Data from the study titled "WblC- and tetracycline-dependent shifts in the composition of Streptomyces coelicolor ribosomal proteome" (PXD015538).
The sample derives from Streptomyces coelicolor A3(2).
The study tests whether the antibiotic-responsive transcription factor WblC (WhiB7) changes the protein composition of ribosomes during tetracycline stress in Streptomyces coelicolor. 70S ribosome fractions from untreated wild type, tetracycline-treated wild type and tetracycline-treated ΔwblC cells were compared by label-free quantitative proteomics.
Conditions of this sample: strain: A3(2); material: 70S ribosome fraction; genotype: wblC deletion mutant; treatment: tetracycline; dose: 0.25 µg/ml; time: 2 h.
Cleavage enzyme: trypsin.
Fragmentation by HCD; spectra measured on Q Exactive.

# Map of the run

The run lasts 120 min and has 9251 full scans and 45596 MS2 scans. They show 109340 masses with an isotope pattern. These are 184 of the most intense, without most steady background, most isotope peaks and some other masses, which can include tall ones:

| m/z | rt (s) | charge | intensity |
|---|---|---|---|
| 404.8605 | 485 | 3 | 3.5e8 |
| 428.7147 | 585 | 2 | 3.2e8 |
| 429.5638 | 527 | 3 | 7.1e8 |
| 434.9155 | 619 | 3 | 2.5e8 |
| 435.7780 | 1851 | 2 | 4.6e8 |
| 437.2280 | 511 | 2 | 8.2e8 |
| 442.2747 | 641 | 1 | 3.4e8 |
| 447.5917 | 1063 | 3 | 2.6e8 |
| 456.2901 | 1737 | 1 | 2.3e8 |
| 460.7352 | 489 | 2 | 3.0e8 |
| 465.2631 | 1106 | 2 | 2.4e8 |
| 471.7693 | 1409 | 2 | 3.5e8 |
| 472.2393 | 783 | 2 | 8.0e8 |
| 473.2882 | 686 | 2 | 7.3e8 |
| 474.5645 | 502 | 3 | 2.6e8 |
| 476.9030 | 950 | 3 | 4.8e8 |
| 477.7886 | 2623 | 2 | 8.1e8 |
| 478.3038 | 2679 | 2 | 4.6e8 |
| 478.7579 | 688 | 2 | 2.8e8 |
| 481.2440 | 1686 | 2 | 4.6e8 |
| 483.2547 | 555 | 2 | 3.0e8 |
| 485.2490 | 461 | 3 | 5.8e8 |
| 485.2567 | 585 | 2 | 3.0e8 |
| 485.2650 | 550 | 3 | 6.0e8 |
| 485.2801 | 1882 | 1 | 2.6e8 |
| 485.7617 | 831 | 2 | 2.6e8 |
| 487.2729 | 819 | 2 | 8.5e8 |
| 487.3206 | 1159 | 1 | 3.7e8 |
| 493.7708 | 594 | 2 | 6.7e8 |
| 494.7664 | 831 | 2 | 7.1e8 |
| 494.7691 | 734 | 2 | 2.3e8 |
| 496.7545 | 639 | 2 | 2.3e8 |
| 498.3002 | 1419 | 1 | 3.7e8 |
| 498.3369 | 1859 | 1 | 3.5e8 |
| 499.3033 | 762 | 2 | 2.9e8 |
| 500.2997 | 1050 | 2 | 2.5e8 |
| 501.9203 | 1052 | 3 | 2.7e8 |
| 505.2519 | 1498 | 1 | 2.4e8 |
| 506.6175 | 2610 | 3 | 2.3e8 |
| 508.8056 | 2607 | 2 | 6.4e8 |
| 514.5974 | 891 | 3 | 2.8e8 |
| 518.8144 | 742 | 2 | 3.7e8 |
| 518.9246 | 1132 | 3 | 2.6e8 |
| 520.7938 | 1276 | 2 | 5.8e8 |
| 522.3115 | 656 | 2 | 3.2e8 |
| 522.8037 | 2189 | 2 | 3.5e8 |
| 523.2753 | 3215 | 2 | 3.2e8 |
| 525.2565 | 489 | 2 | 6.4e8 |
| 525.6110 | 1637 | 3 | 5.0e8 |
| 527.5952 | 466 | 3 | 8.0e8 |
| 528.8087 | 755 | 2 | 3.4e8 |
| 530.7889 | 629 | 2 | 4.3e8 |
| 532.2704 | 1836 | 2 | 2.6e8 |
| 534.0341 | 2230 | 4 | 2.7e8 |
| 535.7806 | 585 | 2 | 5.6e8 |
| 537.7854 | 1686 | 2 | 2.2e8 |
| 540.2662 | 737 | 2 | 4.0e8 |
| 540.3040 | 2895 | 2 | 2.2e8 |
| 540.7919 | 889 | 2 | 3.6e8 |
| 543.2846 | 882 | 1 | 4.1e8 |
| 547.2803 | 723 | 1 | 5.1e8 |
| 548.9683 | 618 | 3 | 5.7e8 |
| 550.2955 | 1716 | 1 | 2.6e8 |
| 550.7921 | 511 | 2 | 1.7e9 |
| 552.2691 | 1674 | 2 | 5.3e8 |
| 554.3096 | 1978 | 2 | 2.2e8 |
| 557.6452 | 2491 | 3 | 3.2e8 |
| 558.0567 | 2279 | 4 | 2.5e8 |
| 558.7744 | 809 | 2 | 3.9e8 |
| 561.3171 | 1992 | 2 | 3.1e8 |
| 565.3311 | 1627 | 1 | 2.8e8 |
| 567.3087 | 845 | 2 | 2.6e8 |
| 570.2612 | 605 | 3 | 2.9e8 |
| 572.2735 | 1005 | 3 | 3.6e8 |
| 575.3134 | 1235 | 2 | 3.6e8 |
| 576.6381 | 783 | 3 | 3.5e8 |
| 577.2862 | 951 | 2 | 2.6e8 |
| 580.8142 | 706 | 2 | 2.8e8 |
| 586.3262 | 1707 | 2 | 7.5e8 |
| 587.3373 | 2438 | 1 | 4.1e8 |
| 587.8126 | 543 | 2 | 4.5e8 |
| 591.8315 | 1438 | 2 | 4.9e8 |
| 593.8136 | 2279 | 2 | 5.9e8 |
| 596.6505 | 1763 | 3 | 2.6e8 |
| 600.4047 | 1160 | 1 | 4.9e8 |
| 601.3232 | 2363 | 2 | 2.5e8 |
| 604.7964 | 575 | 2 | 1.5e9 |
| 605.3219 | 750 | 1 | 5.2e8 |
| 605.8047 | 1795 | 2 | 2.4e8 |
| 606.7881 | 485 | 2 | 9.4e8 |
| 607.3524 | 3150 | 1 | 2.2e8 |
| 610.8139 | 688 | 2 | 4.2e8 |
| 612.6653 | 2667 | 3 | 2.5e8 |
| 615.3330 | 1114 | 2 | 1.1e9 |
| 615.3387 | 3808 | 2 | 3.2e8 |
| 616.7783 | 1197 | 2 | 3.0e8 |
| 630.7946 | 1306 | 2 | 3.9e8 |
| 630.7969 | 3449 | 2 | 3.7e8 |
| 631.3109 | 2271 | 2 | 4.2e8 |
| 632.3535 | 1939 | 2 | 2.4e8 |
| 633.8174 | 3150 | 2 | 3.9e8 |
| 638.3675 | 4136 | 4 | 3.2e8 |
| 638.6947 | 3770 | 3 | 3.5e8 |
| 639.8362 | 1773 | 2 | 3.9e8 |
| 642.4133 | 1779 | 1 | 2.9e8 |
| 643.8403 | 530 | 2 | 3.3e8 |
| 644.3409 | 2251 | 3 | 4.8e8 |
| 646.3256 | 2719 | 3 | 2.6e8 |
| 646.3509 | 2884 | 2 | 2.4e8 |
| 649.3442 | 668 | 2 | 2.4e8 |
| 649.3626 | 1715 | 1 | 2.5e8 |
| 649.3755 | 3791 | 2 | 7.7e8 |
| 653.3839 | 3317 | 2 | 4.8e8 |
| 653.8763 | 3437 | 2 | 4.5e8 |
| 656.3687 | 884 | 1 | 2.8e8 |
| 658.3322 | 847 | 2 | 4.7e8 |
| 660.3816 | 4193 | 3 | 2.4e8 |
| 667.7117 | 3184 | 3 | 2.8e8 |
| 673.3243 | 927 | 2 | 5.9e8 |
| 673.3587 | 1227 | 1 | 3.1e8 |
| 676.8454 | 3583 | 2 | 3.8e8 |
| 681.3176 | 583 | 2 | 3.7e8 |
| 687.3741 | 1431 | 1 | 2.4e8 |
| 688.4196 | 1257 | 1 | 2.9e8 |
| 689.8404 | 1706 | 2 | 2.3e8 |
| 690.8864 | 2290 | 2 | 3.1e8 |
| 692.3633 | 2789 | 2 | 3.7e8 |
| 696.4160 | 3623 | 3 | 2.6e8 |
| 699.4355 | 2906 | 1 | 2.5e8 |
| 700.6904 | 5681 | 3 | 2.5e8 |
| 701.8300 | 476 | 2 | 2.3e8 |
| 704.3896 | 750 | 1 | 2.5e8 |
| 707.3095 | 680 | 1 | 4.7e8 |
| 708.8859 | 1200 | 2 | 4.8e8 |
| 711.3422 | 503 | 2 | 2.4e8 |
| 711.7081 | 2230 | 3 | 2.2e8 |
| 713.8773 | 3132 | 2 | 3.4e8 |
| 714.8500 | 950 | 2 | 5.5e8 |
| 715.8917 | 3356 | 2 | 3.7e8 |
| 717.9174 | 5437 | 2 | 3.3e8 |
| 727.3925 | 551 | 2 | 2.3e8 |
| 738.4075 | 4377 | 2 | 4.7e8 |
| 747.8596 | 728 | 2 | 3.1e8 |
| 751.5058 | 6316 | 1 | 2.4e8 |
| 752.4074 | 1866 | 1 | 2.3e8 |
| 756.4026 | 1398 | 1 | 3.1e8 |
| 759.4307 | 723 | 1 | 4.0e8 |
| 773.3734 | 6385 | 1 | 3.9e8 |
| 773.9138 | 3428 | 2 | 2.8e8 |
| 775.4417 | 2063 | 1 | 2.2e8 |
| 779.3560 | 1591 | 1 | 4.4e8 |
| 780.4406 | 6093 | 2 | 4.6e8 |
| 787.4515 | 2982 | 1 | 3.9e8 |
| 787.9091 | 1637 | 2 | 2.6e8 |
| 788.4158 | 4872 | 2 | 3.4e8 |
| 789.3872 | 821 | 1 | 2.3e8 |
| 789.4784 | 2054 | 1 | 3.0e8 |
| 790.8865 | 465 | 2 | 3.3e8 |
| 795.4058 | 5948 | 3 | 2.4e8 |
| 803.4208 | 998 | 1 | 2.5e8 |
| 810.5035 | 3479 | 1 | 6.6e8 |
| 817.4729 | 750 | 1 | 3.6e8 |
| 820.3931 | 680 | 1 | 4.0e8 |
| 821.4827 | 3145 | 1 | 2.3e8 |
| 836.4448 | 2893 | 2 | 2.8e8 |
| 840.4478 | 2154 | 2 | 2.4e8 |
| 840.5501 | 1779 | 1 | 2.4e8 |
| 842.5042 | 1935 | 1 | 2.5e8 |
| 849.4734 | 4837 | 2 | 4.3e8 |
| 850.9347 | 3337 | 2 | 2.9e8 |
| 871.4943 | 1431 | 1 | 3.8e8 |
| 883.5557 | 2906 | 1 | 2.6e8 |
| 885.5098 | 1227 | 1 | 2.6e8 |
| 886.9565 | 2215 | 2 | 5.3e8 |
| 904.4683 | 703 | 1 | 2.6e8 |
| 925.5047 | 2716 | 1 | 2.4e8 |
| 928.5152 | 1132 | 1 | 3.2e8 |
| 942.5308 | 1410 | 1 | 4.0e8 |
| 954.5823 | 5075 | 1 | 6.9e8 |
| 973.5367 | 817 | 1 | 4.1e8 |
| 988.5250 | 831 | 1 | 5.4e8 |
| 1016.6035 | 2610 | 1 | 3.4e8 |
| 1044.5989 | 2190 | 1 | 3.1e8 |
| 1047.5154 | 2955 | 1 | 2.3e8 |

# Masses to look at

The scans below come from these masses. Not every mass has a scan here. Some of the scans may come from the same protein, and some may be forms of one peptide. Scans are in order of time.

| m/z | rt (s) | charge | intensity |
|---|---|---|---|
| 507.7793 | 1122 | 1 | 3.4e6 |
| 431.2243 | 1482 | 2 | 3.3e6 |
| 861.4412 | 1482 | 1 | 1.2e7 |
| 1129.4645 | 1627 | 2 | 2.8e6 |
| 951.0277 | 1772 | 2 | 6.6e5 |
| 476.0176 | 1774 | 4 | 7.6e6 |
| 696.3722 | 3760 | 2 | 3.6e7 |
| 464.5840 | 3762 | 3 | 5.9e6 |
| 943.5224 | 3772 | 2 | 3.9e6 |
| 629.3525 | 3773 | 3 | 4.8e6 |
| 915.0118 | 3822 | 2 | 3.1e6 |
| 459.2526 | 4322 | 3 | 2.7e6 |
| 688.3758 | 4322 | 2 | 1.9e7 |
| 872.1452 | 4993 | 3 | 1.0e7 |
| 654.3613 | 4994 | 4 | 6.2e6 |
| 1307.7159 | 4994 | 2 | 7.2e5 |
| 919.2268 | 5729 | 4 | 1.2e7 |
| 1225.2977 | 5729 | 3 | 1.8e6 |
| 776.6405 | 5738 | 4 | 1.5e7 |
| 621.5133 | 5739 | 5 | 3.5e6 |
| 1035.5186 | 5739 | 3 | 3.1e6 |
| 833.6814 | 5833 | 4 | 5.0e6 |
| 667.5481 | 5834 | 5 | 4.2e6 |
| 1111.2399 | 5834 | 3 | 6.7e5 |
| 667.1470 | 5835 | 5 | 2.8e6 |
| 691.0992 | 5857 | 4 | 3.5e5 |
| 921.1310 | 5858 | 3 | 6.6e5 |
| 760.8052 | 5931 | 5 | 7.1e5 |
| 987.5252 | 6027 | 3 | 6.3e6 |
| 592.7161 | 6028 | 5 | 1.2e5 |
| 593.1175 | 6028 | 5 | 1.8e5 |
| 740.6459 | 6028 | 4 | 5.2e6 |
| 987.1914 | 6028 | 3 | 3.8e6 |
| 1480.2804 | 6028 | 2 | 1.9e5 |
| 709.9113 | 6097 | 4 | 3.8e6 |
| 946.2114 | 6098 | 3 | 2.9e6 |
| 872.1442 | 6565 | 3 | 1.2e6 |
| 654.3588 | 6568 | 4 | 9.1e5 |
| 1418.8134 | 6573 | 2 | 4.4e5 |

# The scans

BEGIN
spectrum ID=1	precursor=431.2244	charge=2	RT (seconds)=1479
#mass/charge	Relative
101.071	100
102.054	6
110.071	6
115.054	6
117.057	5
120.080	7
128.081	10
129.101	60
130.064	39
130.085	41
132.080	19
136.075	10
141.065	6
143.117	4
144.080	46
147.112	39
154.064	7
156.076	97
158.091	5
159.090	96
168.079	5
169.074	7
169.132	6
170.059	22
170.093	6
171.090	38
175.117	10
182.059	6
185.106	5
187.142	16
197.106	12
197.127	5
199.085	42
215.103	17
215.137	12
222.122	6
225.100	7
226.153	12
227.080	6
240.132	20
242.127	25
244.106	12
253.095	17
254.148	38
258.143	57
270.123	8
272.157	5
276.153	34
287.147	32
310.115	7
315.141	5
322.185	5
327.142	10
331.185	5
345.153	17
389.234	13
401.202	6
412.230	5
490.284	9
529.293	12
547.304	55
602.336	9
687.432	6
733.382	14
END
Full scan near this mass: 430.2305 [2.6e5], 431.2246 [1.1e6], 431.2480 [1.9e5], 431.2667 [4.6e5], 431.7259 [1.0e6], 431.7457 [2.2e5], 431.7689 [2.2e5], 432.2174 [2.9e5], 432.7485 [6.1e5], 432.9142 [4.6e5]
Best match: [Carbamidomethyl]-AWGTIEK
Confidence: 0.85
Annotation:
y1 147.112
y2 276.153
y3 389.234
y4 490.284
y5 547.304
y6 733.382
b2 315.141
y1-18 129.101
y1-17 130.085
y2-18 258.143
y5-18 529.293
a1 101.071
a2 287.147
internal-GTI-18 254.148
internal-GTI 272.157
internal-WGT-18 327.142
internal-WGT 345.153
internal-GTIE 401.202
imm(E) 102.054
imm(W) 159.090

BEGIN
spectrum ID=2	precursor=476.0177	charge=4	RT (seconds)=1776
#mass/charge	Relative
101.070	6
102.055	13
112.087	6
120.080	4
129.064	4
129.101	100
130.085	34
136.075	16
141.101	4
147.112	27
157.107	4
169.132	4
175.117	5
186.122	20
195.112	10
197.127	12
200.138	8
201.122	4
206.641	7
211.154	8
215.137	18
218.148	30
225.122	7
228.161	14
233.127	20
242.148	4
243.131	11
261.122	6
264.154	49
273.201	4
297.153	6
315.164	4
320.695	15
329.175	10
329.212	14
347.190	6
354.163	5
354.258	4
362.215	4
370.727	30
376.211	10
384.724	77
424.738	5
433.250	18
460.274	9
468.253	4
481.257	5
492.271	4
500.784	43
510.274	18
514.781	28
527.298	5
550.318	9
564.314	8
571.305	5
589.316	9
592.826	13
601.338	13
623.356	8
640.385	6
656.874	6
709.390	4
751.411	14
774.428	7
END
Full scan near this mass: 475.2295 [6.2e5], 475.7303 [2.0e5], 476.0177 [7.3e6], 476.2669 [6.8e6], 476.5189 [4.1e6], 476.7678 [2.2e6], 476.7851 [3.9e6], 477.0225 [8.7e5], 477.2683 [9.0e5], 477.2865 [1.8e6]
Best match: RVRDLQPYVGKELEAK
Confidence: 0.99
Annotation:
y1 147.112
y2 218.148
y3 347.190
y4 460.274
y5 589.316
y7 774.428
b3(2+) 206.641
b4 527.298
b4(2+) 264.154
b5 640.385
b5(2+) 320.695
b6(2+) 384.724
b7(2+) 433.250
b8(2+) 514.781
b9(2+) 564.314
b10(2+) 592.826
b11(2+) 656.874
y1-18 129.101
y1-17 130.085
y2-18 200.138
y2-17 201.122
y3-18 329.175
y5-18 571.305
b2-17(2+) 120.080
b4-17 510.274
b5-17 623.356
b6-17 751.411
b6-17(2+) 376.211
b7-17(2+) 424.738
internal-GK 186.122
internal-EL-28 215.137
internal-EL-18 225.122
internal-PY-28 233.127
internal-LQ 242.148
internal-EL 243.131
internal-PY 261.122
internal-GKE-18 297.153
internal-GKE 315.164
imm(Q) 101.070
imm(E) 102.055
imm(R-17) 112.087
imm(Y) 136.075

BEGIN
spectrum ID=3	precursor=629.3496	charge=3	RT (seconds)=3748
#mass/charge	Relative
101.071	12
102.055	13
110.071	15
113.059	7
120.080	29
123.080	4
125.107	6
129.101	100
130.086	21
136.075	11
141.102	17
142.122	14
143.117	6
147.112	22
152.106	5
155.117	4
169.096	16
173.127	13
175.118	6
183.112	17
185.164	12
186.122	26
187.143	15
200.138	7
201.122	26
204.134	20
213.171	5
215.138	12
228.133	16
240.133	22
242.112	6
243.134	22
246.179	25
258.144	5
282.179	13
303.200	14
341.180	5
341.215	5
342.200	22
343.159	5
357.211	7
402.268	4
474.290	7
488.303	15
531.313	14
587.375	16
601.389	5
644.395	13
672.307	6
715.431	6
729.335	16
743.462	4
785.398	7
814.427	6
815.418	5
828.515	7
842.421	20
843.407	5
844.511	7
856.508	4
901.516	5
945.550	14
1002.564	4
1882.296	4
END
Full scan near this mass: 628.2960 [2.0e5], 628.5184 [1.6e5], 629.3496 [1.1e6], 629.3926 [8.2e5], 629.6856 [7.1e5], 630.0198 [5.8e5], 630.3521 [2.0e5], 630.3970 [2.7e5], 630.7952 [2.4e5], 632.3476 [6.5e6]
Best match: [Carbamidomethyl]-IKEEDGIVTGTVIEVVK
Confidence: 0.55
Competing matches: IK[Carbamidomethyl]EEDGIVTGTVIEVVK (confidence 0.15)
The fragments leave the site open.
Annotation (best match):
y1 147.112
y2 246.179
y3(2+) 173.127
y4 474.290
y5 587.375
y8 844.511
y9 945.550
b5 672.307
b6 729.335
b7 842.421
y1-18 129.101
y1-17 130.086
b2-17 282.179
b2-18(2+) 141.102
a1 143.117
a7 814.427
internal-VTG-18 240.133
internal-VTG 258.144
internal-VIE 342.200
imm(E) 102.055

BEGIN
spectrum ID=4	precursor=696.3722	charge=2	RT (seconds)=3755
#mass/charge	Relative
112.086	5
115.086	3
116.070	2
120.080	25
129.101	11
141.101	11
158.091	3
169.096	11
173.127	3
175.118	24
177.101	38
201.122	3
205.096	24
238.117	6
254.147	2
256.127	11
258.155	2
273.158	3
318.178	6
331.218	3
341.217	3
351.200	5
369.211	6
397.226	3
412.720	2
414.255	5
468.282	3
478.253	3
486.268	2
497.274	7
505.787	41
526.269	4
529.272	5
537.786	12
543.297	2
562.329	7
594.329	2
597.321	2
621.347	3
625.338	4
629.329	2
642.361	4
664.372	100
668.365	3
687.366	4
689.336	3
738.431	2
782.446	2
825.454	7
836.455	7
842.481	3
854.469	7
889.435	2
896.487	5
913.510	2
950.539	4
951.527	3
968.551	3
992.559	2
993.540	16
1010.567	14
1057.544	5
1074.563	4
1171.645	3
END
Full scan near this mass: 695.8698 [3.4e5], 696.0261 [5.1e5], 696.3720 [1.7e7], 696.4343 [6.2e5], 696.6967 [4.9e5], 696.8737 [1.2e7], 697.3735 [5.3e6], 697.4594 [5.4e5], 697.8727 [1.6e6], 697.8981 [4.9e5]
Best match: GFLPASLVEM[Oxidation]RR
Confidence: 0.99
Annotation:
y1 175.118
y2 331.218
y3 478.253
y9 1074.563
y9(2+) 537.786
y10(2+) 594.329
b2 205.096
b3 318.178
b5 486.268
y1-17 158.091
y3-64 414.255
y4-64 543.297
y5-64 642.361
y5-17 689.336
y7-64 842.481
y8-64 913.510
y9-64 1010.567
y9-17 1057.544
y9-64(2+) 505.787
y9-17(2+) 529.272
y10-64(2+) 562.329
b7-18 668.365
b9-18 896.487
a2 177.101
precursor-64(2+) 664.372
precursor-18(2+) 687.366
internal-PAS-18 238.117
internal-PAS 256.127
internal-LPAS 369.211
internal-PASLVE 597.321
imm(R-17) 112.086
imm(F) 120.080

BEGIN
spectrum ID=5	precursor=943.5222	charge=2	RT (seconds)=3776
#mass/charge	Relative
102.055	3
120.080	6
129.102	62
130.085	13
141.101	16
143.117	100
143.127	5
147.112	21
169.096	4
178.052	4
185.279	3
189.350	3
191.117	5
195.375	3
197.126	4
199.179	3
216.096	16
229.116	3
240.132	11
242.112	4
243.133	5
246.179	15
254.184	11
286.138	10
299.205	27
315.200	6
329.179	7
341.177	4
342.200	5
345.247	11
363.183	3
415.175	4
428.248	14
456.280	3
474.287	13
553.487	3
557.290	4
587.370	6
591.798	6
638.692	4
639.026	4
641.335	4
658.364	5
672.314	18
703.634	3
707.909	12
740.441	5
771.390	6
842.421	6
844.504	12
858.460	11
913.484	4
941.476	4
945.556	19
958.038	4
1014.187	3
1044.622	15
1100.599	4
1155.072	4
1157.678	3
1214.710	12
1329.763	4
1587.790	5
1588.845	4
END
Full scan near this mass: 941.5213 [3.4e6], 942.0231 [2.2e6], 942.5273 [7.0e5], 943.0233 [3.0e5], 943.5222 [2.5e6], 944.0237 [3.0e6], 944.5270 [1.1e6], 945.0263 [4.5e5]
Best match: [Carbamidomethyl]-IKEEDGIVTGTVIEVVK
Confidence: 0.90
Annotation:
y1 147.112
y2 246.179
y3 345.247
y4 474.287
y5 587.370
y8 844.504
y9 945.556
y10 1044.622
y12 1214.710
y13 1329.763
y16(2+) 858.460
b2 299.205
b3 428.248
b4 557.290
b5 672.314
b7 842.421
b8 941.476
b14(2+) 771.390
y1-18 129.102
y1-17 130.085
y4-18 456.280
b11-18(2+) 591.798
b12-18(2+) 641.335
a1 143.117
internal-EV 229.116
internal-IE 243.133
internal-DGI 286.138
internal-VIE 342.200
imm(E) 102.055

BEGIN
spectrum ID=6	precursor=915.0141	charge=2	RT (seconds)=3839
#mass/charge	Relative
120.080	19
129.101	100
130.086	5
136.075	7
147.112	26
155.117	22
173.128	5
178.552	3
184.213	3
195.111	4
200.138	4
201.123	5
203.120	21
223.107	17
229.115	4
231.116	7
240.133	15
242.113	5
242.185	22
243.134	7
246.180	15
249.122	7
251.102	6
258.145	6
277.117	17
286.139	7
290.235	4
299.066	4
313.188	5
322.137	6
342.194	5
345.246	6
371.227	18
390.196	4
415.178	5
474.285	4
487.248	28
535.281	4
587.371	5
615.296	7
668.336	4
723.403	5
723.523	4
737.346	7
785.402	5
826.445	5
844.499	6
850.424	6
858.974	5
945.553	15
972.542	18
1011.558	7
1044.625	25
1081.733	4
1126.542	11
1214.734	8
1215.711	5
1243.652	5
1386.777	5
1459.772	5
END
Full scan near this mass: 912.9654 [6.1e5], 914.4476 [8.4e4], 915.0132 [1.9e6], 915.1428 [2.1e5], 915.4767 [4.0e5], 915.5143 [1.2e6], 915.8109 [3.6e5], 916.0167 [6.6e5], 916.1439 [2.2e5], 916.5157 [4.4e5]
Relative to scan 5, this peptide measures about 57.02 Da lighter. The peaks in common include scan 5's y2, y3, y4, y5, y8, y9, y10 and y12. Moved by the same mass: scan 5's b2 to 242.185, b3 to 371.227, b5 to 615.296, b7 to 785.402.
Best match: IKEEDGIVTGTVIEVVK
Confidence: 0.99
Annotation:
y1 147.112
y2 246.180
y3 345.246
y4 474.285
y5 587.371
y8 844.499
y9 945.553
y10 1044.625
y12 1214.734
b2 242.185
b3 371.227
b5 615.296
b7 785.402
y1-18 129.101
y1-17 130.086
b11-17 1126.542
internal-VTG-18 240.133
internal-VTG 258.145
internal-DGI 286.139
internal-EDGI 415.178

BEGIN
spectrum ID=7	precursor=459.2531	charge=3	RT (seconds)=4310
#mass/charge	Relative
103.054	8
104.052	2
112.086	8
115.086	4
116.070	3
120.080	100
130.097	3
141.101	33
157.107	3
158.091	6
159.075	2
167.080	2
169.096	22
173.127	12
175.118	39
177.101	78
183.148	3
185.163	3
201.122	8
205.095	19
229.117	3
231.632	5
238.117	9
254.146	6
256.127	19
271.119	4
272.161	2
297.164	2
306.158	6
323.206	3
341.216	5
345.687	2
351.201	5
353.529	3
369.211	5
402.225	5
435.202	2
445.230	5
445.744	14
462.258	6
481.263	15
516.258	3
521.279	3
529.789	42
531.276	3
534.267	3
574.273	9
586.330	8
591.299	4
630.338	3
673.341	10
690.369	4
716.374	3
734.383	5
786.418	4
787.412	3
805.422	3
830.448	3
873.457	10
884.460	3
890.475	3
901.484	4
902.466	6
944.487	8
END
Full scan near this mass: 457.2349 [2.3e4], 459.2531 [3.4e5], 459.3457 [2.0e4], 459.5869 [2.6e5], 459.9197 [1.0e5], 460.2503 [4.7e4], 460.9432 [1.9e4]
Compared with scan 4, this peptide measures about 15.99 Da lighter. Recurring here: that scan's b2 and y1. Shifted by that mass, divided by the ion's charge: that scan's y3 to 462.258, y9(2+) to 529.789, y10(2+) to 586.330.
Best match: GFLPASLVEMRR
Confidence: 0.99
Annotation:
y1 175.118
y3 462.258
y3(2+) 231.632
y4 591.299
y5 690.369
y5(2+) 345.687
y6(2+) 402.225
y7 890.475
y7(2+) 445.744
y8(2+) 481.263
y9(2+) 529.789
y9(3+) 353.529
y10(2+) 586.330
b2 205.095
y1-18 157.107
y1-17 158.091
y3-17 445.230
y4-17 574.273
y5-17 673.341
y6-17 786.418
y7-17 873.457
y8-17 944.487
y9-17(2+) 521.279
a2 177.101
internal-PA-28 141.101
internal-AS 159.075
internal-PA 169.096
internal-SL-28 173.127
internal-SL 201.122
internal-VE 229.117
internal-PAS-18 238.117
internal-ASL-18 254.146
internal-PAS 256.127
internal-ASL 272.161
internal-LPAS 369.211
internal-VEMR 516.258
imm(M) 104.052
imm(R-17) 112.086
imm(F) 120.080

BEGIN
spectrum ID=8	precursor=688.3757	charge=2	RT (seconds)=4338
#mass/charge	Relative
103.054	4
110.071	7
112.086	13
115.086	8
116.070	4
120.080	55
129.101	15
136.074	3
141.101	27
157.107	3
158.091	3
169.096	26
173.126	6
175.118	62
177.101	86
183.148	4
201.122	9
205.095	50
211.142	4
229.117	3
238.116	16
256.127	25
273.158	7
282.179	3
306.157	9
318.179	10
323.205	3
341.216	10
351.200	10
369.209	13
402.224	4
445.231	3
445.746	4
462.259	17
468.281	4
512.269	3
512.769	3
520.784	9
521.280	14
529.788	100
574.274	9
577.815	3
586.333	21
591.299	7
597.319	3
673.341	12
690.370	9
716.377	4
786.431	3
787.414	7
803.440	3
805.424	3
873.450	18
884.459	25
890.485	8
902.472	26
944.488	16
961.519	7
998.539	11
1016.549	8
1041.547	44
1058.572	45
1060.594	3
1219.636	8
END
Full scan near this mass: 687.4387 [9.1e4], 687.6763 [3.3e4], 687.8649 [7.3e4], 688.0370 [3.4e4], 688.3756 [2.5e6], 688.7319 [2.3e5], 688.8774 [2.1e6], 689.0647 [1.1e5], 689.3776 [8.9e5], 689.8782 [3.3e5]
The same neutral mass as scan 7, in a different charge state and at about the same time. Recurring here: that scan's y3, y4, y5, y6(2+), y7, y7(2+), y9(2+) and y10(2+).
Best match: GFLPASLVEMRR
Confidence: 0.99
Annotation:
y1 175.118
y3 462.259
y4 591.299
y5 690.370
y6 803.440
y6(2+) 402.224
y7 890.485
y7(2+) 445.746
y8 961.519
y9 1058.572
y9(2+) 529.788
y10(2+) 586.333
b2 205.095
b3 318.179
y1-18 157.107
y1-17 158.091
y3-17 445.231
y4-17 574.274
y5-17 673.341
y6-17 786.431
y7-17 873.450
y8-17 944.488
y9-17 1041.547
y9-18(2+) 520.784
y9-17(2+) 521.280
y10-17(2+) 577.815
a2 177.101
internal-PA-28 141.101
internal-PA 169.096
internal-SL-28 173.126
internal-LP-28 183.148
internal-SL 201.122
internal-LP 211.142
internal-VE 229.117
internal-PAS-18 238.116
internal-PAS 256.127
internal-LPA 282.179
internal-LPAS 369.209
internal-PASLV 468.281
internal-PASLVE 597.319
imm(R-17) 112.086
imm(F) 120.080

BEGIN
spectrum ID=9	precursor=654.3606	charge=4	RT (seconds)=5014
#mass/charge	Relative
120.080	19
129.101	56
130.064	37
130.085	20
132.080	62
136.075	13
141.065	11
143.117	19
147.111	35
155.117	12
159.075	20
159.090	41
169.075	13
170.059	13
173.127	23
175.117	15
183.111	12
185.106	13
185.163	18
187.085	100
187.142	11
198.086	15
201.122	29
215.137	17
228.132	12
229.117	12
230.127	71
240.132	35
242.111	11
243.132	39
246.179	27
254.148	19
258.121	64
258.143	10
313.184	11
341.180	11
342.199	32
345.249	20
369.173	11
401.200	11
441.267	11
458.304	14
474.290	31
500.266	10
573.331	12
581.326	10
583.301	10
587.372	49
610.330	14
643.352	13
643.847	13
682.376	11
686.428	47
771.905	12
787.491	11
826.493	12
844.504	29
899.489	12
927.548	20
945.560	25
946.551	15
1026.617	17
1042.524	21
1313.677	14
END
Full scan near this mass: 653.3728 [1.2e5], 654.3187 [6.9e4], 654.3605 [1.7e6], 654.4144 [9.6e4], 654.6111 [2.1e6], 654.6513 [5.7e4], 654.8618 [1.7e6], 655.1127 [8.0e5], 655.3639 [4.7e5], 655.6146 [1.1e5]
Against scan 5, this peptide measures about 728.38 Da heavier. Shared peaks include that scan's y1, y2, y3, y4, y5, y8 and y9.
Best match: AWGTIEKIKEEDGIVTGTVIEVVK
Confidence: 0.90
Annotation:
y1 147.111
y2 246.179
y3 345.249
y3(2+) 173.127
y4 474.290
y5 587.372
y6 686.428
y7 787.491
y8 844.504
y9 945.560
y17(3+) 610.330
b2 258.121
b8 899.489
b11(2+) 643.352
y1-18 129.101
y1-17 130.085
y8-18 826.493
y9-18 927.548
y10-18 1026.617
a2 230.127
internal-VTG-18 240.132
internal-VTG 258.143
internal-VIE 342.199
internal-GTIE 401.200
internal-VIEV 441.267
internal-IKEE 500.266
imm(W) 159.090

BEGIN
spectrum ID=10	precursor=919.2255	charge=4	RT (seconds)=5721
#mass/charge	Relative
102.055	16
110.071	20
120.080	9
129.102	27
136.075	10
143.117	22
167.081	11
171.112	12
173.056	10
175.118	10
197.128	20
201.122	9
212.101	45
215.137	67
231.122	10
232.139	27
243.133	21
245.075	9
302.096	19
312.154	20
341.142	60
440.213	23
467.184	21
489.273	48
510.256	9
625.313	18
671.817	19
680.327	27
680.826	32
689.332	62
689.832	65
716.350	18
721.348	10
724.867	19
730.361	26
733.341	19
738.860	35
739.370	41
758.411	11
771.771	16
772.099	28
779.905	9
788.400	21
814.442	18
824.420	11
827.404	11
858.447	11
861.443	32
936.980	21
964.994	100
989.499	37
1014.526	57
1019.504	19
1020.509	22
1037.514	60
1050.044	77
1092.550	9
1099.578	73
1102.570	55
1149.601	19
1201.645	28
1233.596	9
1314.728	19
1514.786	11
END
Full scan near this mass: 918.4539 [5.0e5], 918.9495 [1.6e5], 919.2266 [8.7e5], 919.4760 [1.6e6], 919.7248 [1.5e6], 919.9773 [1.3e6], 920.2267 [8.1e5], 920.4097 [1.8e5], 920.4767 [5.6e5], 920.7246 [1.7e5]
Best match: ELSIKHDVDPNEVVAVGDEIEALVLQKEDKEGR
Confidence: 0.99
Annotation:
y1 175.118
y2 232.139
y4 489.273
y6 733.341
y7 861.443
y8 989.499
y9 1102.570
y10 1201.645
y11 1314.728
y13 1514.786
y14(2+) 814.442
y17(2+) 964.994
y18(2+) 1014.526
y19(2+) 1050.044
y20(2+) 1099.578
b2 243.133
b9 1037.514
b12(2+) 689.332
b13(2+) 738.860
b14(2+) 788.400
b3-18 312.154
b9-18 1019.504
b9-18(2+) 510.256
b12-18(2+) 680.327
b12-17(2+) 680.826
b13-17(2+) 730.361
a1 102.055
a2 215.137
internal-VA-28 143.117
internal-VA 171.112
internal-GD 173.056
internal-LS 201.122
internal-PN 212.101
internal-DE 245.075
internal-GDE 302.096
internal-PNE 341.142
internal-PNEV 440.213
internal-HDVD 467.184
imm(H) 110.071
b12(2+) 13C 689.832
b9-18 13C 1020.509

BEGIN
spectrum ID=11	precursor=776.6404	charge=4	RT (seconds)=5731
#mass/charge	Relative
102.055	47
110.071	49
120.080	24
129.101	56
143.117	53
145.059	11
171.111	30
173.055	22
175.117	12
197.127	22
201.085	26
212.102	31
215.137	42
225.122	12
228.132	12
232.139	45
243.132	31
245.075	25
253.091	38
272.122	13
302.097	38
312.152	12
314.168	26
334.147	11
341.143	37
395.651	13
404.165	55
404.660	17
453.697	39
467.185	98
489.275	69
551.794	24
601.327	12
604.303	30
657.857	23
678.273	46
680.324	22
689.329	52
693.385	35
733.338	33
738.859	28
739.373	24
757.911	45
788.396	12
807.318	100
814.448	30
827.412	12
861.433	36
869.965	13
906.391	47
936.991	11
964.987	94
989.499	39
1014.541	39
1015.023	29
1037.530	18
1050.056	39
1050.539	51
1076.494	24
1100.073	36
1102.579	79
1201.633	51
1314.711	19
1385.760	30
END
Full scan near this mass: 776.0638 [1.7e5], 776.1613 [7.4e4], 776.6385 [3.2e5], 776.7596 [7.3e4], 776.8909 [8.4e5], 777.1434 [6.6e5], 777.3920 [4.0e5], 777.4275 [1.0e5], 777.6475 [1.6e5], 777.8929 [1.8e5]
Compared with scan 10, the neutral mass is about 570.34 Da lighter. The peaks in common include that scan's y8, y9, y10, y11, y14(2+), y17(2+), y18(2+) and y19(2+). Shifted by that mass, divided by the ion's charge: that scan's b9 to 467.185 (b4 here), b12(2+) to 404.165 (b7(2+) here), b13(2+) to 453.697 (b8(2+) here).
Best match: HDVDPNEVVAVGDEIEALVLQKEDKEGR
Confidence: 0.99
Annotation:
y1 175.117
y2 232.139
y4 489.275
y5 604.303
y6 733.338
y7 861.433
y8 989.499
y9 1102.579
y9(2+) 551.794
y10 1201.633
y10(2+) 601.327
y11 1314.711
y11(2+) 657.857
y12 1385.760
y12(2+) 693.385
y13(2+) 757.911
y14(2+) 814.448
y17(2+) 964.987
y18(2+) 1014.541
y19(2+) 1050.056
b2 253.091
b4 467.185
b6 678.273
b7 807.318
b7(2+) 404.165
b8 906.391
b8(2+) 453.697
b10 1076.494
y15-18(2+) 869.965
b3-18 334.147
b7-17(2+) 395.651
internal-VA-28 143.117
internal-GD-28 145.059
internal-VA 171.111
internal-GD 173.055
internal-EA 201.085
internal-PN 212.102
internal-EI-28 215.137
internal-EI-18 225.122
internal-AVG 228.132
internal-EI 243.132
internal-DE 245.075
internal-VGD 272.122
internal-GDE 302.097
internal-VDP 312.152
internal-IEA 314.168
internal-PNE 341.143
imm(E) 102.055
imm(H) 110.071

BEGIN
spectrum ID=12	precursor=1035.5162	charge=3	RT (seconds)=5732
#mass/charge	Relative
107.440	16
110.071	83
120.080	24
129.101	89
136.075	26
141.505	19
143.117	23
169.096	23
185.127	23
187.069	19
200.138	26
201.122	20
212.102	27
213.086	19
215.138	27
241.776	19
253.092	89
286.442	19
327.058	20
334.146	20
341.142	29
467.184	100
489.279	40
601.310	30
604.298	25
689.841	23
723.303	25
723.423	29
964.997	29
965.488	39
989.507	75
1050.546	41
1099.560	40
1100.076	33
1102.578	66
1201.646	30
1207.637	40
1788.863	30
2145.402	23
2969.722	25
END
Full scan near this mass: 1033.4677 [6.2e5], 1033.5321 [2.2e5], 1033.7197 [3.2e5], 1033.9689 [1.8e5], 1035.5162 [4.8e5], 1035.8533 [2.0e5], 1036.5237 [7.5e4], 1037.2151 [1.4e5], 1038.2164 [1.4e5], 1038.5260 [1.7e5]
Best match: HDVDPNEVVAVGDEIEALVLQKEDKEGR selected as M+1
Confidence: 0.80
Competing matches: HDVDPN[Deamidated]EVVAVGDEIEALVLQKEDKEGR (confidence 0.05)
A deamidated peptide is hard to tell from a heavier isotope of the unmodified one.
Annotation (best match):
y4 489.279
y5 604.298
y8 989.507
y9 1102.578
y10 1201.646
y17(2+) 964.997
y20(2+) 1099.560
b2 253.092
b4 467.184
b3-18 334.146
internal-PNE 341.142
imm(H) 110.071

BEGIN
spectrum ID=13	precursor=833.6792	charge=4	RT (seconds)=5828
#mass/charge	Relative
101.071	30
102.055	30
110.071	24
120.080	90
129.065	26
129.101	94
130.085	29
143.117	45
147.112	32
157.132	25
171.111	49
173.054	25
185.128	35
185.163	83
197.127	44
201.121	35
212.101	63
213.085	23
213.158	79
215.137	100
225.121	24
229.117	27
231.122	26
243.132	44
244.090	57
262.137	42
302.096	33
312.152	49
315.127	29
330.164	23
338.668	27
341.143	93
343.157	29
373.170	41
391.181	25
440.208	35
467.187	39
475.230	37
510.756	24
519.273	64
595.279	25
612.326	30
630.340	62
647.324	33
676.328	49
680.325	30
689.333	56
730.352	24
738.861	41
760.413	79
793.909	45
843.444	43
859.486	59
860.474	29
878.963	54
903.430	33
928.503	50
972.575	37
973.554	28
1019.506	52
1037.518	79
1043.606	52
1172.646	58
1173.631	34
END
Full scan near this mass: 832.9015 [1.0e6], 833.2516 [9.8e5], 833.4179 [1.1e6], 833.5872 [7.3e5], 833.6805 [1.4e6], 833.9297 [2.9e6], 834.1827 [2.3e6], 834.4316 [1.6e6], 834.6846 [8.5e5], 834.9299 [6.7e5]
Against scan 10, this peptide measures about 342.19 Da lighter. The peaks in common include that scan's b2, b9, b12(2+) and b13(2+). Moved by the same mass, divided by the ion's charge: scan 10's y8 to 647.324 (y5 here), y17(2+) to 793.909 (y14(2+) here), y18(2+) to 843.444 (y15(2+) here), y19(2+) to 878.963 (y16(2+) here), y20(2+) to 928.503 (y17(2+) here).
Best match: ELSIKHDVDPNEVVAVGDEIEALVLQKEDK
Confidence: 0.99
Annotation:
y1 147.112
y2 262.137
y3 391.181
y4 519.273
y5 647.324
y6 760.413
y7 859.486
y8 972.575
y9 1043.606
y10 1172.646
y14(2+) 793.909
y15(2+) 843.444
y16(2+) 878.963
y17(2+) 928.503
b2 243.132
b3 330.164
b9 1037.518
b12(2+) 689.333
b13(2+) 738.861
y1-18 129.101
y1-17 130.085
y3-18 373.170
b2-18 225.121
b3-18 312.152
b9-18 1019.506
b9-17(2+) 510.756
b12-18(2+) 680.325
b13-17(2+) 730.352
a1 102.055
a2 215.137
internal-VA-28 143.117
internal-AL-28 157.132
internal-VA 171.111
internal-GD 173.054
internal-AL 185.128
internal-LV-28 185.163
internal-LS 201.121
internal-PN 212.101
internal-DP 213.085
internal-LV 213.158
internal-EV 229.117
internal-NE 244.090
internal-GDE 302.096
internal-PNE 341.143
internal-NEV 343.157
internal-PNEV 440.208
internal-HDVD 467.187
imm(Q) 101.071
imm(H) 110.071

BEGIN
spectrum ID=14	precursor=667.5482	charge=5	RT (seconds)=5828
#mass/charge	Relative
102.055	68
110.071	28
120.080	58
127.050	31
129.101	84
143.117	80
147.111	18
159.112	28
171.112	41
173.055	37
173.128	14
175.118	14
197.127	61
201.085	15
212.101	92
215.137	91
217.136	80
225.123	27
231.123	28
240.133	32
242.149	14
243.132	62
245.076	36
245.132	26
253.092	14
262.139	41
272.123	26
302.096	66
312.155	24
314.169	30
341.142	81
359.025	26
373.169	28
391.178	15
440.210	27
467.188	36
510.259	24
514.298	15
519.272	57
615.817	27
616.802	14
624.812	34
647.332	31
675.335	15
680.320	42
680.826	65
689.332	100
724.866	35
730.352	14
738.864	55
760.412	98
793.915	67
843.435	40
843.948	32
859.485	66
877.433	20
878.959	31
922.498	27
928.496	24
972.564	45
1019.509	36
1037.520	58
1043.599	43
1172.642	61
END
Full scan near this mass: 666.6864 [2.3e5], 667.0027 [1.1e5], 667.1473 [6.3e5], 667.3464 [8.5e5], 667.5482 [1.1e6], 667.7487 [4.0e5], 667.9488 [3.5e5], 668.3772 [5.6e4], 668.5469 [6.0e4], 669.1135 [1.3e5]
Best match: ELSIKHDVDPNEVVAVGDEIEALVLQKEDK selected as M+2
Confidence: 0.99
Annotation:
y1 147.111
y2 262.139
y3 391.178
y4 519.272
y5 647.332
y6 760.412
y7 859.485
y8 972.564
y9 1043.599
y10 1172.642
y14(2+) 793.915
y15(2+) 843.435
y16(2+) 878.959
y17(2+) 928.496
b2 243.132
b8 922.498
b9 1037.520
b11(2+) 624.812
b12(2+) 689.332
b13(2+) 738.864
y1-18 129.101
y3-18 373.169
b2-18 225.123
b3-18 312.155
b9-18 1019.509
b9-18(2+) 510.259
b12-18(2+) 680.320
b12-17(2+) 680.826
b13-17(2+) 730.352
a1 102.055
a2 215.137
internal-VA-28 143.117
internal-VA 171.112
internal-GD 173.055
internal-EA 201.085
internal-PN 212.101
internal-LQ 242.149
internal-DE 245.076
internal-HD 253.092
internal-VGD 272.123
internal-GDE 302.096
internal-IEA 314.169
internal-PNE 341.142
internal-PNEV 440.210
internal-HDVD 467.188
imm(H) 110.071

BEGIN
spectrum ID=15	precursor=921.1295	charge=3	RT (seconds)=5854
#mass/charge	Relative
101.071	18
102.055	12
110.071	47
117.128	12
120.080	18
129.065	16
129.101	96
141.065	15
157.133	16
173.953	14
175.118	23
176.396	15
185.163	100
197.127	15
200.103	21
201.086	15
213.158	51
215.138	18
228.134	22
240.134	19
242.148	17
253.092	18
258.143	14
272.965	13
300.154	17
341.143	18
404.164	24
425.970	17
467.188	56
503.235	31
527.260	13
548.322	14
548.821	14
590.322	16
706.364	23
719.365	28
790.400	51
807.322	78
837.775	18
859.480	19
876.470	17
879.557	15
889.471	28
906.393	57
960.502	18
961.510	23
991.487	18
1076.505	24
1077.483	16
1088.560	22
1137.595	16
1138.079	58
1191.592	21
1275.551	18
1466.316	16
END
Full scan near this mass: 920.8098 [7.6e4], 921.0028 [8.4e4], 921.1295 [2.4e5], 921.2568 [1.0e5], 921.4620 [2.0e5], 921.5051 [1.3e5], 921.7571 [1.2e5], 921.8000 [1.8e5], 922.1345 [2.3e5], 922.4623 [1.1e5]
Against scan 11, the neutral mass is about 342.17 Da lighter. Recurring here: that scan's b2, b4, b7, b7(2+), b8 and b10. Moved by the same mass: that scan's y10 to 859.480 (y7 here).
Best match: HDVDPNEVVAVGDEIEALVLQKEDK
Confidence: 0.90
Annotation:
y7 859.480
b2 253.092
b4 467.188
b7 807.322
b7(2+) 404.164
b8 906.393
b9(2+) 503.235
b10 1076.505
y1-18 129.101
internal-AVG 228.134
internal-PNE 341.143
imm(Q) 101.071
imm(E) 102.055
imm(H) 110.071

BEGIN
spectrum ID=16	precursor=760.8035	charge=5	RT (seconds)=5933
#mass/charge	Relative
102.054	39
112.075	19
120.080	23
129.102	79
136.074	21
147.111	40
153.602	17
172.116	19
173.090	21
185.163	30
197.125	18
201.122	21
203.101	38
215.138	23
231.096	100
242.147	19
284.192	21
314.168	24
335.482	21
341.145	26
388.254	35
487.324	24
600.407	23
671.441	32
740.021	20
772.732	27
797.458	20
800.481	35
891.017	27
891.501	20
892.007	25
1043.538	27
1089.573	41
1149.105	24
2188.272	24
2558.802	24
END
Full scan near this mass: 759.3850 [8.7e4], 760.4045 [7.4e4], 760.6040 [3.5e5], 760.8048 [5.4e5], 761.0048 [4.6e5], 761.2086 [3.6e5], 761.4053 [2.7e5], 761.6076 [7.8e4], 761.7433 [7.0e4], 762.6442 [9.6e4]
Best match: TEGVIPSRELSIKHDVDPNEVVAVGDEIEALVLQK selected as M+1
Confidence: 0.50
Competing matches: TEGVIPSRELSIKHDVDPN[Deamidated]EVVAVGDEIEALVLQK (confidence 0.10)
A deamidated peptide is hard to tell from a heavier isotope of the unmodified one.
Annotation (best match):
y1 147.111
y3 388.254
y4 487.324
y5 600.407
y6 671.441
y7 800.481
b2 231.096
b21(3+) 772.732
b29(3+) 1043.538
y1-18 129.102
a2 203.101
internal-IEA 314.168
internal-PNE 341.145
imm(E) 102.054

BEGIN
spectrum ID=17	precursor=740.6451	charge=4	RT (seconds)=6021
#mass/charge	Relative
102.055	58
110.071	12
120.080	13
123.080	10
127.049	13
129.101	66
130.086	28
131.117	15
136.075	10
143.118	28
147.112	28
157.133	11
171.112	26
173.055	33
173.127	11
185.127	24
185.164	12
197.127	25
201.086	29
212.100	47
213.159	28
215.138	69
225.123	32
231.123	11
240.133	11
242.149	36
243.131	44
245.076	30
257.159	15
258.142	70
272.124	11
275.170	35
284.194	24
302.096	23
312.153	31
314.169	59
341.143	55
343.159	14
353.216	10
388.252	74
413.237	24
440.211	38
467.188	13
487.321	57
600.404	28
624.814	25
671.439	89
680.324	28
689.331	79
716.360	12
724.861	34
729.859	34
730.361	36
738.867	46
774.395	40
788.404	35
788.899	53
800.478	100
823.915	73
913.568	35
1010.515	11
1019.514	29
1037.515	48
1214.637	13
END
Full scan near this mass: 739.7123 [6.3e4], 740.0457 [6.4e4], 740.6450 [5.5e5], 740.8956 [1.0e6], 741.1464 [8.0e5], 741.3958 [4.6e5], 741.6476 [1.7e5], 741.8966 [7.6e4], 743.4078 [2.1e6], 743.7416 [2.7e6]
Against scan 13, the neutral mass is about 372.14 Da lighter. Recurring here: that scan's b2, b9, b12(2+), b13(2+) and y1.
Best match: ELSIKHDVDPNEVVAVGDEIEALVLQK
Confidence: 0.99
Annotation:
y1 147.112
y2 275.170
y3 388.252
y4 487.321
y5 600.404
y6 671.439
y7 800.478
y8 913.568
y11 1214.637
b2 243.131
b9 1037.515
b11(2+) 624.814
b12(2+) 689.331
b13(2+) 738.867
b14(2+) 788.404
b15(2+) 823.915
y1-18 129.101
y1-17 130.086
y2-18 257.159
y2-17 258.142
y19-18(2+) 1010.515
b2-18 225.123
b3-18 312.153
b9-18 1019.514
b12-18(2+) 680.324
b13-18(2+) 729.859
b13-17(2+) 730.361
a1 102.055
a2 215.138
internal-VA-28 143.118
internal-AL-28 157.133
internal-VA 171.112
internal-GD 173.055
internal-AL 185.127
internal-LV-28 185.164
internal-EA 201.086
internal-PN 212.100
internal-LV 213.159
internal-LQ 242.149
internal-DE 245.076
internal-VGD 272.124
internal-ALV 284.194
internal-GDE 302.096
internal-IEA 314.169
internal-PNE 341.143
internal-NEV 343.159
internal-EALV 413.237
internal-PNEV 440.211
internal-HDVD 467.188
imm(H) 110.071
b14(2+) 13C 788.899

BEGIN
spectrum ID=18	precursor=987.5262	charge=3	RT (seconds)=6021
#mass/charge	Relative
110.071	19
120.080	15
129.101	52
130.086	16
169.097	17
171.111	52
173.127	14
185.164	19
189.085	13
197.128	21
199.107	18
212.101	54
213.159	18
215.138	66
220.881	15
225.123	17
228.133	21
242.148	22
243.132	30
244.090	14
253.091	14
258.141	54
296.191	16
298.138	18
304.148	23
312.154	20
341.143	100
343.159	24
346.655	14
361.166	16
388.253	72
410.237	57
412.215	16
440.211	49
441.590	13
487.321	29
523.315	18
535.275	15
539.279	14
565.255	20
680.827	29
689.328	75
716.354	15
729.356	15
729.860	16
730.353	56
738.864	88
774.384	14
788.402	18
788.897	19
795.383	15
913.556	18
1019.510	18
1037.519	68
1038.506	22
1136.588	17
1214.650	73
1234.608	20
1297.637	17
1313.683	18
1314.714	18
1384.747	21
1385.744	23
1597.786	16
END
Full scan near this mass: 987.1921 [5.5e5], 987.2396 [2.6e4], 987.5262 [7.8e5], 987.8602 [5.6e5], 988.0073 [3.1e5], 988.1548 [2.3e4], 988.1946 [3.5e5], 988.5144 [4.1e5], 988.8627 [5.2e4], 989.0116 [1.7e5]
Best match: ELSIKHDVDPNEVVAVGDEIEALVLQK selected as M+1
Confidence: 0.90
Annotation:
y3 388.253
y4 487.321
y8 913.556
y11 1214.650
y13 1384.747
b2 243.132
b7(2+) 412.215
b9 1037.519
b12(2+) 689.328
b13(2+) 738.864
b14(2+) 788.402
y1-18 129.101
y1-17 130.086
y2-17 258.141
b2-18 225.123
b3-18 312.154
b9-18 1019.510
b13-18(2+) 729.860
b13-17(2+) 730.353
a2 215.138
internal-VA 171.111
internal-LV-28 185.164
internal-PN 212.101
internal-LV 213.159
internal-AVG 228.133
internal-LQ 242.148
internal-NE 244.090
internal-HD 253.091
internal-PNE 341.143
internal-NEV 343.159
internal-PNEV 440.211
internal-PNEVV 539.279
imm(H) 110.071
b14(2+) 13C 788.897
y13 13C 1385.744

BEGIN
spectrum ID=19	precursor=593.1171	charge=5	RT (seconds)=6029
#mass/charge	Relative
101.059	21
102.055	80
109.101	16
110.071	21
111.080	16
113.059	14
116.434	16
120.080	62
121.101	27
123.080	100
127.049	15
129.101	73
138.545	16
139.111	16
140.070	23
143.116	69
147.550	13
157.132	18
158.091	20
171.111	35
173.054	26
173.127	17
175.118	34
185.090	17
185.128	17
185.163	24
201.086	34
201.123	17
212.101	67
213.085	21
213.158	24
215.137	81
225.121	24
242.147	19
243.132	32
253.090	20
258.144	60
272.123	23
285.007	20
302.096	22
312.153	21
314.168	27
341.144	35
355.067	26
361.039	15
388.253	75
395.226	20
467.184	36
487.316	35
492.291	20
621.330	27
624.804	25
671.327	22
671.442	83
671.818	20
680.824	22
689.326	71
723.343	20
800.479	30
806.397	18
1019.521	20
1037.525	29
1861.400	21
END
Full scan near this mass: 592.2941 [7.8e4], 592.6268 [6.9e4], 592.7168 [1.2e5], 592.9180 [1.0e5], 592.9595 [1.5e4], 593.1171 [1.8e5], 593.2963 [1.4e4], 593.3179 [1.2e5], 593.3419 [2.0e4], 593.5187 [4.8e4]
Best match: ELSIKHDVDPNEVVAVGDEIEALVLQK selected as M+2
Confidence: 0.90
Annotation:
y3 388.253
y4 487.316
y6 671.442
y7 800.479
y19(2+) 1019.521
b2 243.132
b9 1037.525
b11(2+) 624.804
b12(2+) 689.326
y1-18 129.101
y2-17 258.144
b2-18 225.121
b3-18 312.153
b7-17 806.397
b12-17(2+) 680.824
a1 102.055
a2 215.137
internal-VGD 272.123
internal-GDE 302.096
internal-IEA 314.168
internal-PNE 341.144
internal-HDVD 467.184
imm(H) 110.071

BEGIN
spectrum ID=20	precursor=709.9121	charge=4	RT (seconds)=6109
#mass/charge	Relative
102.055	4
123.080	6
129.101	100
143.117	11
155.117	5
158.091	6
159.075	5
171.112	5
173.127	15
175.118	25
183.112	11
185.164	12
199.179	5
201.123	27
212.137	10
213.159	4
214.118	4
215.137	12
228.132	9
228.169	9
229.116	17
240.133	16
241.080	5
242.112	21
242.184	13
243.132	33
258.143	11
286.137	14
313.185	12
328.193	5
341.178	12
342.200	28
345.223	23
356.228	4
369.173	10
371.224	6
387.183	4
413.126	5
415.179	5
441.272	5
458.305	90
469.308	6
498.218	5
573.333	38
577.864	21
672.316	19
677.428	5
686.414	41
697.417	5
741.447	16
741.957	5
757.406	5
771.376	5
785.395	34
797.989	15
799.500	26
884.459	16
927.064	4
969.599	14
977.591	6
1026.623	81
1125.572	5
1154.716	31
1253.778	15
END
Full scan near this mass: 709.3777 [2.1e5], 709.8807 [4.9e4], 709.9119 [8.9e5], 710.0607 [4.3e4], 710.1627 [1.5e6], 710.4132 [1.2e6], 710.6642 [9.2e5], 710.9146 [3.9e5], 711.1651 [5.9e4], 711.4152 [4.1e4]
Relative to scan 6, this peptide measures about 1007.61 Da heavier. The peaks in common include scan 6's b2, b3 and b7. Shifted by that mass: that scan's y1 to 1154.716 (y11 here), y2 to 1253.778 (y12 here).
Best match: IKEEDGIVTGTVIEVVKGGLILDIGLR
Confidence: 0.99
Annotation:
y1 175.118
y3 345.223
y4 458.305
y5 573.333
y6 686.414
y7 799.500
y9 969.599
y10 1026.623
y11 1154.716
y11(2+) 577.864
y12 1253.778
y14(2+) 741.447
y15(2+) 797.989
b2 242.184
b3 371.224
b6 672.316
b7 785.395
b8 884.459
y1-17 158.091
y3-17 328.193
y4-17 441.272
b11-18 1125.572
a7 757.406
internal-GI-28 143.117
internal-TG 159.075
internal-GI 171.112
internal-VT-28 173.127
internal-VT-18 183.112
internal-IV-28 185.164
internal-VT 201.123
internal-IV 213.159
internal-IE-28 215.137
internal-GGL 228.132
internal-VK 228.169
internal-EV 229.116
internal-KE-18 240.133
internal-IE 243.132
internal-KE 258.143
internal-DGI 286.137
internal-VIE 342.200
internal-KGGL 356.228
internal-KEE-18 369.173
internal-KEE 387.183
internal-EDGI 415.179
imm(E) 102.055

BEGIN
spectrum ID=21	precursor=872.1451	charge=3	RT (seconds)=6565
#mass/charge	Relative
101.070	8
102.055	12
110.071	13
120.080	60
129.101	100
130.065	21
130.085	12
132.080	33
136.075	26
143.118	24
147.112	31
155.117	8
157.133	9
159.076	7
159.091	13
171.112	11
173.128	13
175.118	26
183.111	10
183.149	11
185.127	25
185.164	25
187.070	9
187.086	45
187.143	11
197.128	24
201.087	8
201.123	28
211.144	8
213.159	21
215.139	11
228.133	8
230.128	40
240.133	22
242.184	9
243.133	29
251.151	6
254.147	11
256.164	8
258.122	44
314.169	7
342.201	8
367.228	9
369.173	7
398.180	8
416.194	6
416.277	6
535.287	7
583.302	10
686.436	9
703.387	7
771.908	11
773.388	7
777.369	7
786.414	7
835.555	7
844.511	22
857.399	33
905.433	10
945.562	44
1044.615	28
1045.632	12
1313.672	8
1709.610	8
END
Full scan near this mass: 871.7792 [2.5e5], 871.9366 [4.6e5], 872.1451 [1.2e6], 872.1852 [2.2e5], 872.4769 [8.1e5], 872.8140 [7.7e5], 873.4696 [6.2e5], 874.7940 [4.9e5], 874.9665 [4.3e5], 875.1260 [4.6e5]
The same neutral mass as scan 9, in a different charge state, but 26 min later. The peaks in common include scan 9's b2, y1, y3(2+), y6, y8 and y9.
Best match: AWGTIEKIKEEDGIVTGTVIEVVK
Confidence: 0.90
Annotation:
y1 147.112
y3(2+) 173.128
y6 686.436
y8 844.511
y9 945.562
y10 1044.615
b2 258.122
b4 416.194
b7 786.414
y1-18 129.101
y1-17 130.085
b4-18 398.180
a2 230.128
internal-VIE 342.201
imm(E) 102.055
imm(W) 159.091

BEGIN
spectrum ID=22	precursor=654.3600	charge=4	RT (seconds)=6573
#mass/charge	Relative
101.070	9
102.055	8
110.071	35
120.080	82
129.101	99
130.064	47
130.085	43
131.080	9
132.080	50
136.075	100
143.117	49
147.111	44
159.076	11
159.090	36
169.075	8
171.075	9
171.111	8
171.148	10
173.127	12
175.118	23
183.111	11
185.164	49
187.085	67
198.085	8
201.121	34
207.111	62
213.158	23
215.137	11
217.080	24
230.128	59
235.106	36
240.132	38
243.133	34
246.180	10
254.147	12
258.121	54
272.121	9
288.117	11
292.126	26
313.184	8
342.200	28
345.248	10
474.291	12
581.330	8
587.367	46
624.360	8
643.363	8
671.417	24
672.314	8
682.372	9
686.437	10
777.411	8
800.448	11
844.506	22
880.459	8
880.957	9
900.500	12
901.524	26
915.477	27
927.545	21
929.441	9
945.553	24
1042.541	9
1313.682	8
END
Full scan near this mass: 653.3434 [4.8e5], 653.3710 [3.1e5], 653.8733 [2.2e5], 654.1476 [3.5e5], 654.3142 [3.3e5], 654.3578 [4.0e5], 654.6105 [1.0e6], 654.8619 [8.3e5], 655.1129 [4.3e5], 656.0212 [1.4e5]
Same precursor as scan 9, but 26 min later. Shared peaks include that scan's y2, y3, y3(2+), y4, y5, y6, y8 and y9.
Best match: AWGTIEKIKEEDGIVTGTVIEVVK
Confidence: 0.90
Annotation:
y1 147.111
y2 246.180
y3 345.248
y3(2+) 173.127
y4 474.291
y5 587.367
y6 686.437
y8 844.506
y9 945.553
b2 258.121
y1-18 129.101
y1-17 130.085
y9-18 927.545
a2 230.128
internal-VIE 342.200
imm(E) 102.055
imm(W) 159.090

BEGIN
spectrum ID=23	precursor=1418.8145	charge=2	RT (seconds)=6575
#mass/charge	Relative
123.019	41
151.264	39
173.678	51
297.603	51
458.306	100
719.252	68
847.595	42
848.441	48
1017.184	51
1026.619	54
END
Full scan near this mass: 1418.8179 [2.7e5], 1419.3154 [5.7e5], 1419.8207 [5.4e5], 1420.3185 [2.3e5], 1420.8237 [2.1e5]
Best match: IKEEDGIVTGTVIEVVKGGLILDIGLR
Confidence: 0.60
Annotation:
y4 458.306
y10 1026.619

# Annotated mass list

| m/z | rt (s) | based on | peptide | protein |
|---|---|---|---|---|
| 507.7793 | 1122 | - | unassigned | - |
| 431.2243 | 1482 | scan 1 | [Carbamidomethyl]-AWGTIEK | rpsA |
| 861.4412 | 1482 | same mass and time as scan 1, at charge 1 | [Carbamidomethyl]-AWGTIEK | rpsA |
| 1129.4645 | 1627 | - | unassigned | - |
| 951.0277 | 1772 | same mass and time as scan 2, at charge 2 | RVRDLQPYVGKELEAK | rpsA |
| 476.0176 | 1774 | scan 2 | RVRDLQPYVGKELEAK | rpsA |
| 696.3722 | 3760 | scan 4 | GFLPASLVEM[Oxidation]RR | rpsA |
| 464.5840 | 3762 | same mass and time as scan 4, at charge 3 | GFLPASLVEM[Oxidation]RR | rpsA |
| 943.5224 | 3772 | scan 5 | [Carbamidomethyl]-IKEEDGIVTGTVIEVVK | rpsA |
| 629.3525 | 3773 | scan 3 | [Carbamidomethyl]-IKEEDGIVTGTVIEVVK (uncertain) | rpsA, if the peptide is right |
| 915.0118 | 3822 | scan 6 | IKEEDGIVTGTVIEVVK | rpsA |
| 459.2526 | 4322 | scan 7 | GFLPASLVEMRR | rpsA |
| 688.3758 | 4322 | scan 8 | GFLPASLVEMRR | rpsA |
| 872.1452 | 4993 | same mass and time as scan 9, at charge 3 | AWGTIEKIKEEDGIVTGTVIEVVK | rpsA |
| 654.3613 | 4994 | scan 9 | AWGTIEKIKEEDGIVTGTVIEVVK | rpsA |
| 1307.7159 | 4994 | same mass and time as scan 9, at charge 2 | AWGTIEKIKEEDGIVTGTVIEVVK | rpsA |
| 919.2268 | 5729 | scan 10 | ELSIKHDVDPNEVVAVGDEIEALVLQKEDKEGR | rpsA |
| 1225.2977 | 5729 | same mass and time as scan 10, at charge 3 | ELSIKHDVDPNEVVAVGDEIEALVLQKEDKEGR | rpsA |
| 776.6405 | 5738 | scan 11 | HDVDPNEVVAVGDEIEALVLQKEDKEGR | rpsA |
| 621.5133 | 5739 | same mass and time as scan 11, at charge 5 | HDVDPNEVVAVGDEIEALVLQKEDKEGR | rpsA |
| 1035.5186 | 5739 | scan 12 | HDVDPNEVVAVGDEIEALVLQKEDKEGR selected as M+1 (uncertain) | rpsA |
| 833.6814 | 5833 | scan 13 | ELSIKHDVDPNEVVAVGDEIEALVLQKEDK | rpsA |
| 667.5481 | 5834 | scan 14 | ELSIKHDVDPNEVVAVGDEIEALVLQKEDK selected as M+2 | rpsA |
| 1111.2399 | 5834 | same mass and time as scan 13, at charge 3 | ELSIKHDVDPNEVVAVGDEIEALVLQKEDK | rpsA |
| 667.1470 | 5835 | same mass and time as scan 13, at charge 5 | ELSIKHDVDPNEVVAVGDEIEALVLQKEDK | rpsA |
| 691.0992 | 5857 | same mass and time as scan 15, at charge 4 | HDVDPNEVVAVGDEIEALVLQKEDK | rpsA |
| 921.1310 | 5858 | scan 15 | HDVDPNEVVAVGDEIEALVLQKEDK | rpsA |
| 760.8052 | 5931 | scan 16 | TEGVIPSRELSIKHDVDPNEVVAVGDEIEALVLQK selected as M+1 (uncertain) | rpsA, if the peptide is right |
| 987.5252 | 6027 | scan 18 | ELSIKHDVDPNEVVAVGDEIEALVLQK selected as M+1 | rpsA |
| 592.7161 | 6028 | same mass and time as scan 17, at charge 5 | ELSIKHDVDPNEVVAVGDEIEALVLQK | rpsA |
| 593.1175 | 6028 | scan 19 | ELSIKHDVDPNEVVAVGDEIEALVLQK selected as M+2 | rpsA |
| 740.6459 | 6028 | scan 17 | ELSIKHDVDPNEVVAVGDEIEALVLQK | rpsA |
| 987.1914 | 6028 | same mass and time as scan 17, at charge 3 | ELSIKHDVDPNEVVAVGDEIEALVLQK | rpsA |
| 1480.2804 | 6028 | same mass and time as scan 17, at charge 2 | ELSIKHDVDPNEVVAVGDEIEALVLQK | rpsA |
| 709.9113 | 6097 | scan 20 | IKEEDGIVTGTVIEVVKGGLILDIGLR | rpsA |
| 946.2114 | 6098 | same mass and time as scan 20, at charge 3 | IKEEDGIVTGTVIEVVKGGLILDIGLR | rpsA |
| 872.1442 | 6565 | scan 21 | AWGTIEKIKEEDGIVTGTVIEVVK | rpsA |
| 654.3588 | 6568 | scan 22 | AWGTIEKIKEEDGIVTGTVIEVVK | rpsA |
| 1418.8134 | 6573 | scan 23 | IKEEDGIVTGTVIEVVKGGLILDIGLR (uncertain) | rpsA, if the peptide is right |

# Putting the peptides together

- Scans 1, 2, 4, 5, 6, 7, 8, 9, 10, 11, 12, 13, 14, 15, 17, 18, 19, 20, 21 and 22: 11 peptides of Small ribosomal subunit protein bS1 (rpsA, Q9S2K5). These scans cover residues 70-102 and 115-175 of its 502 residues. Scans 3, 16 and 23 may belong here too.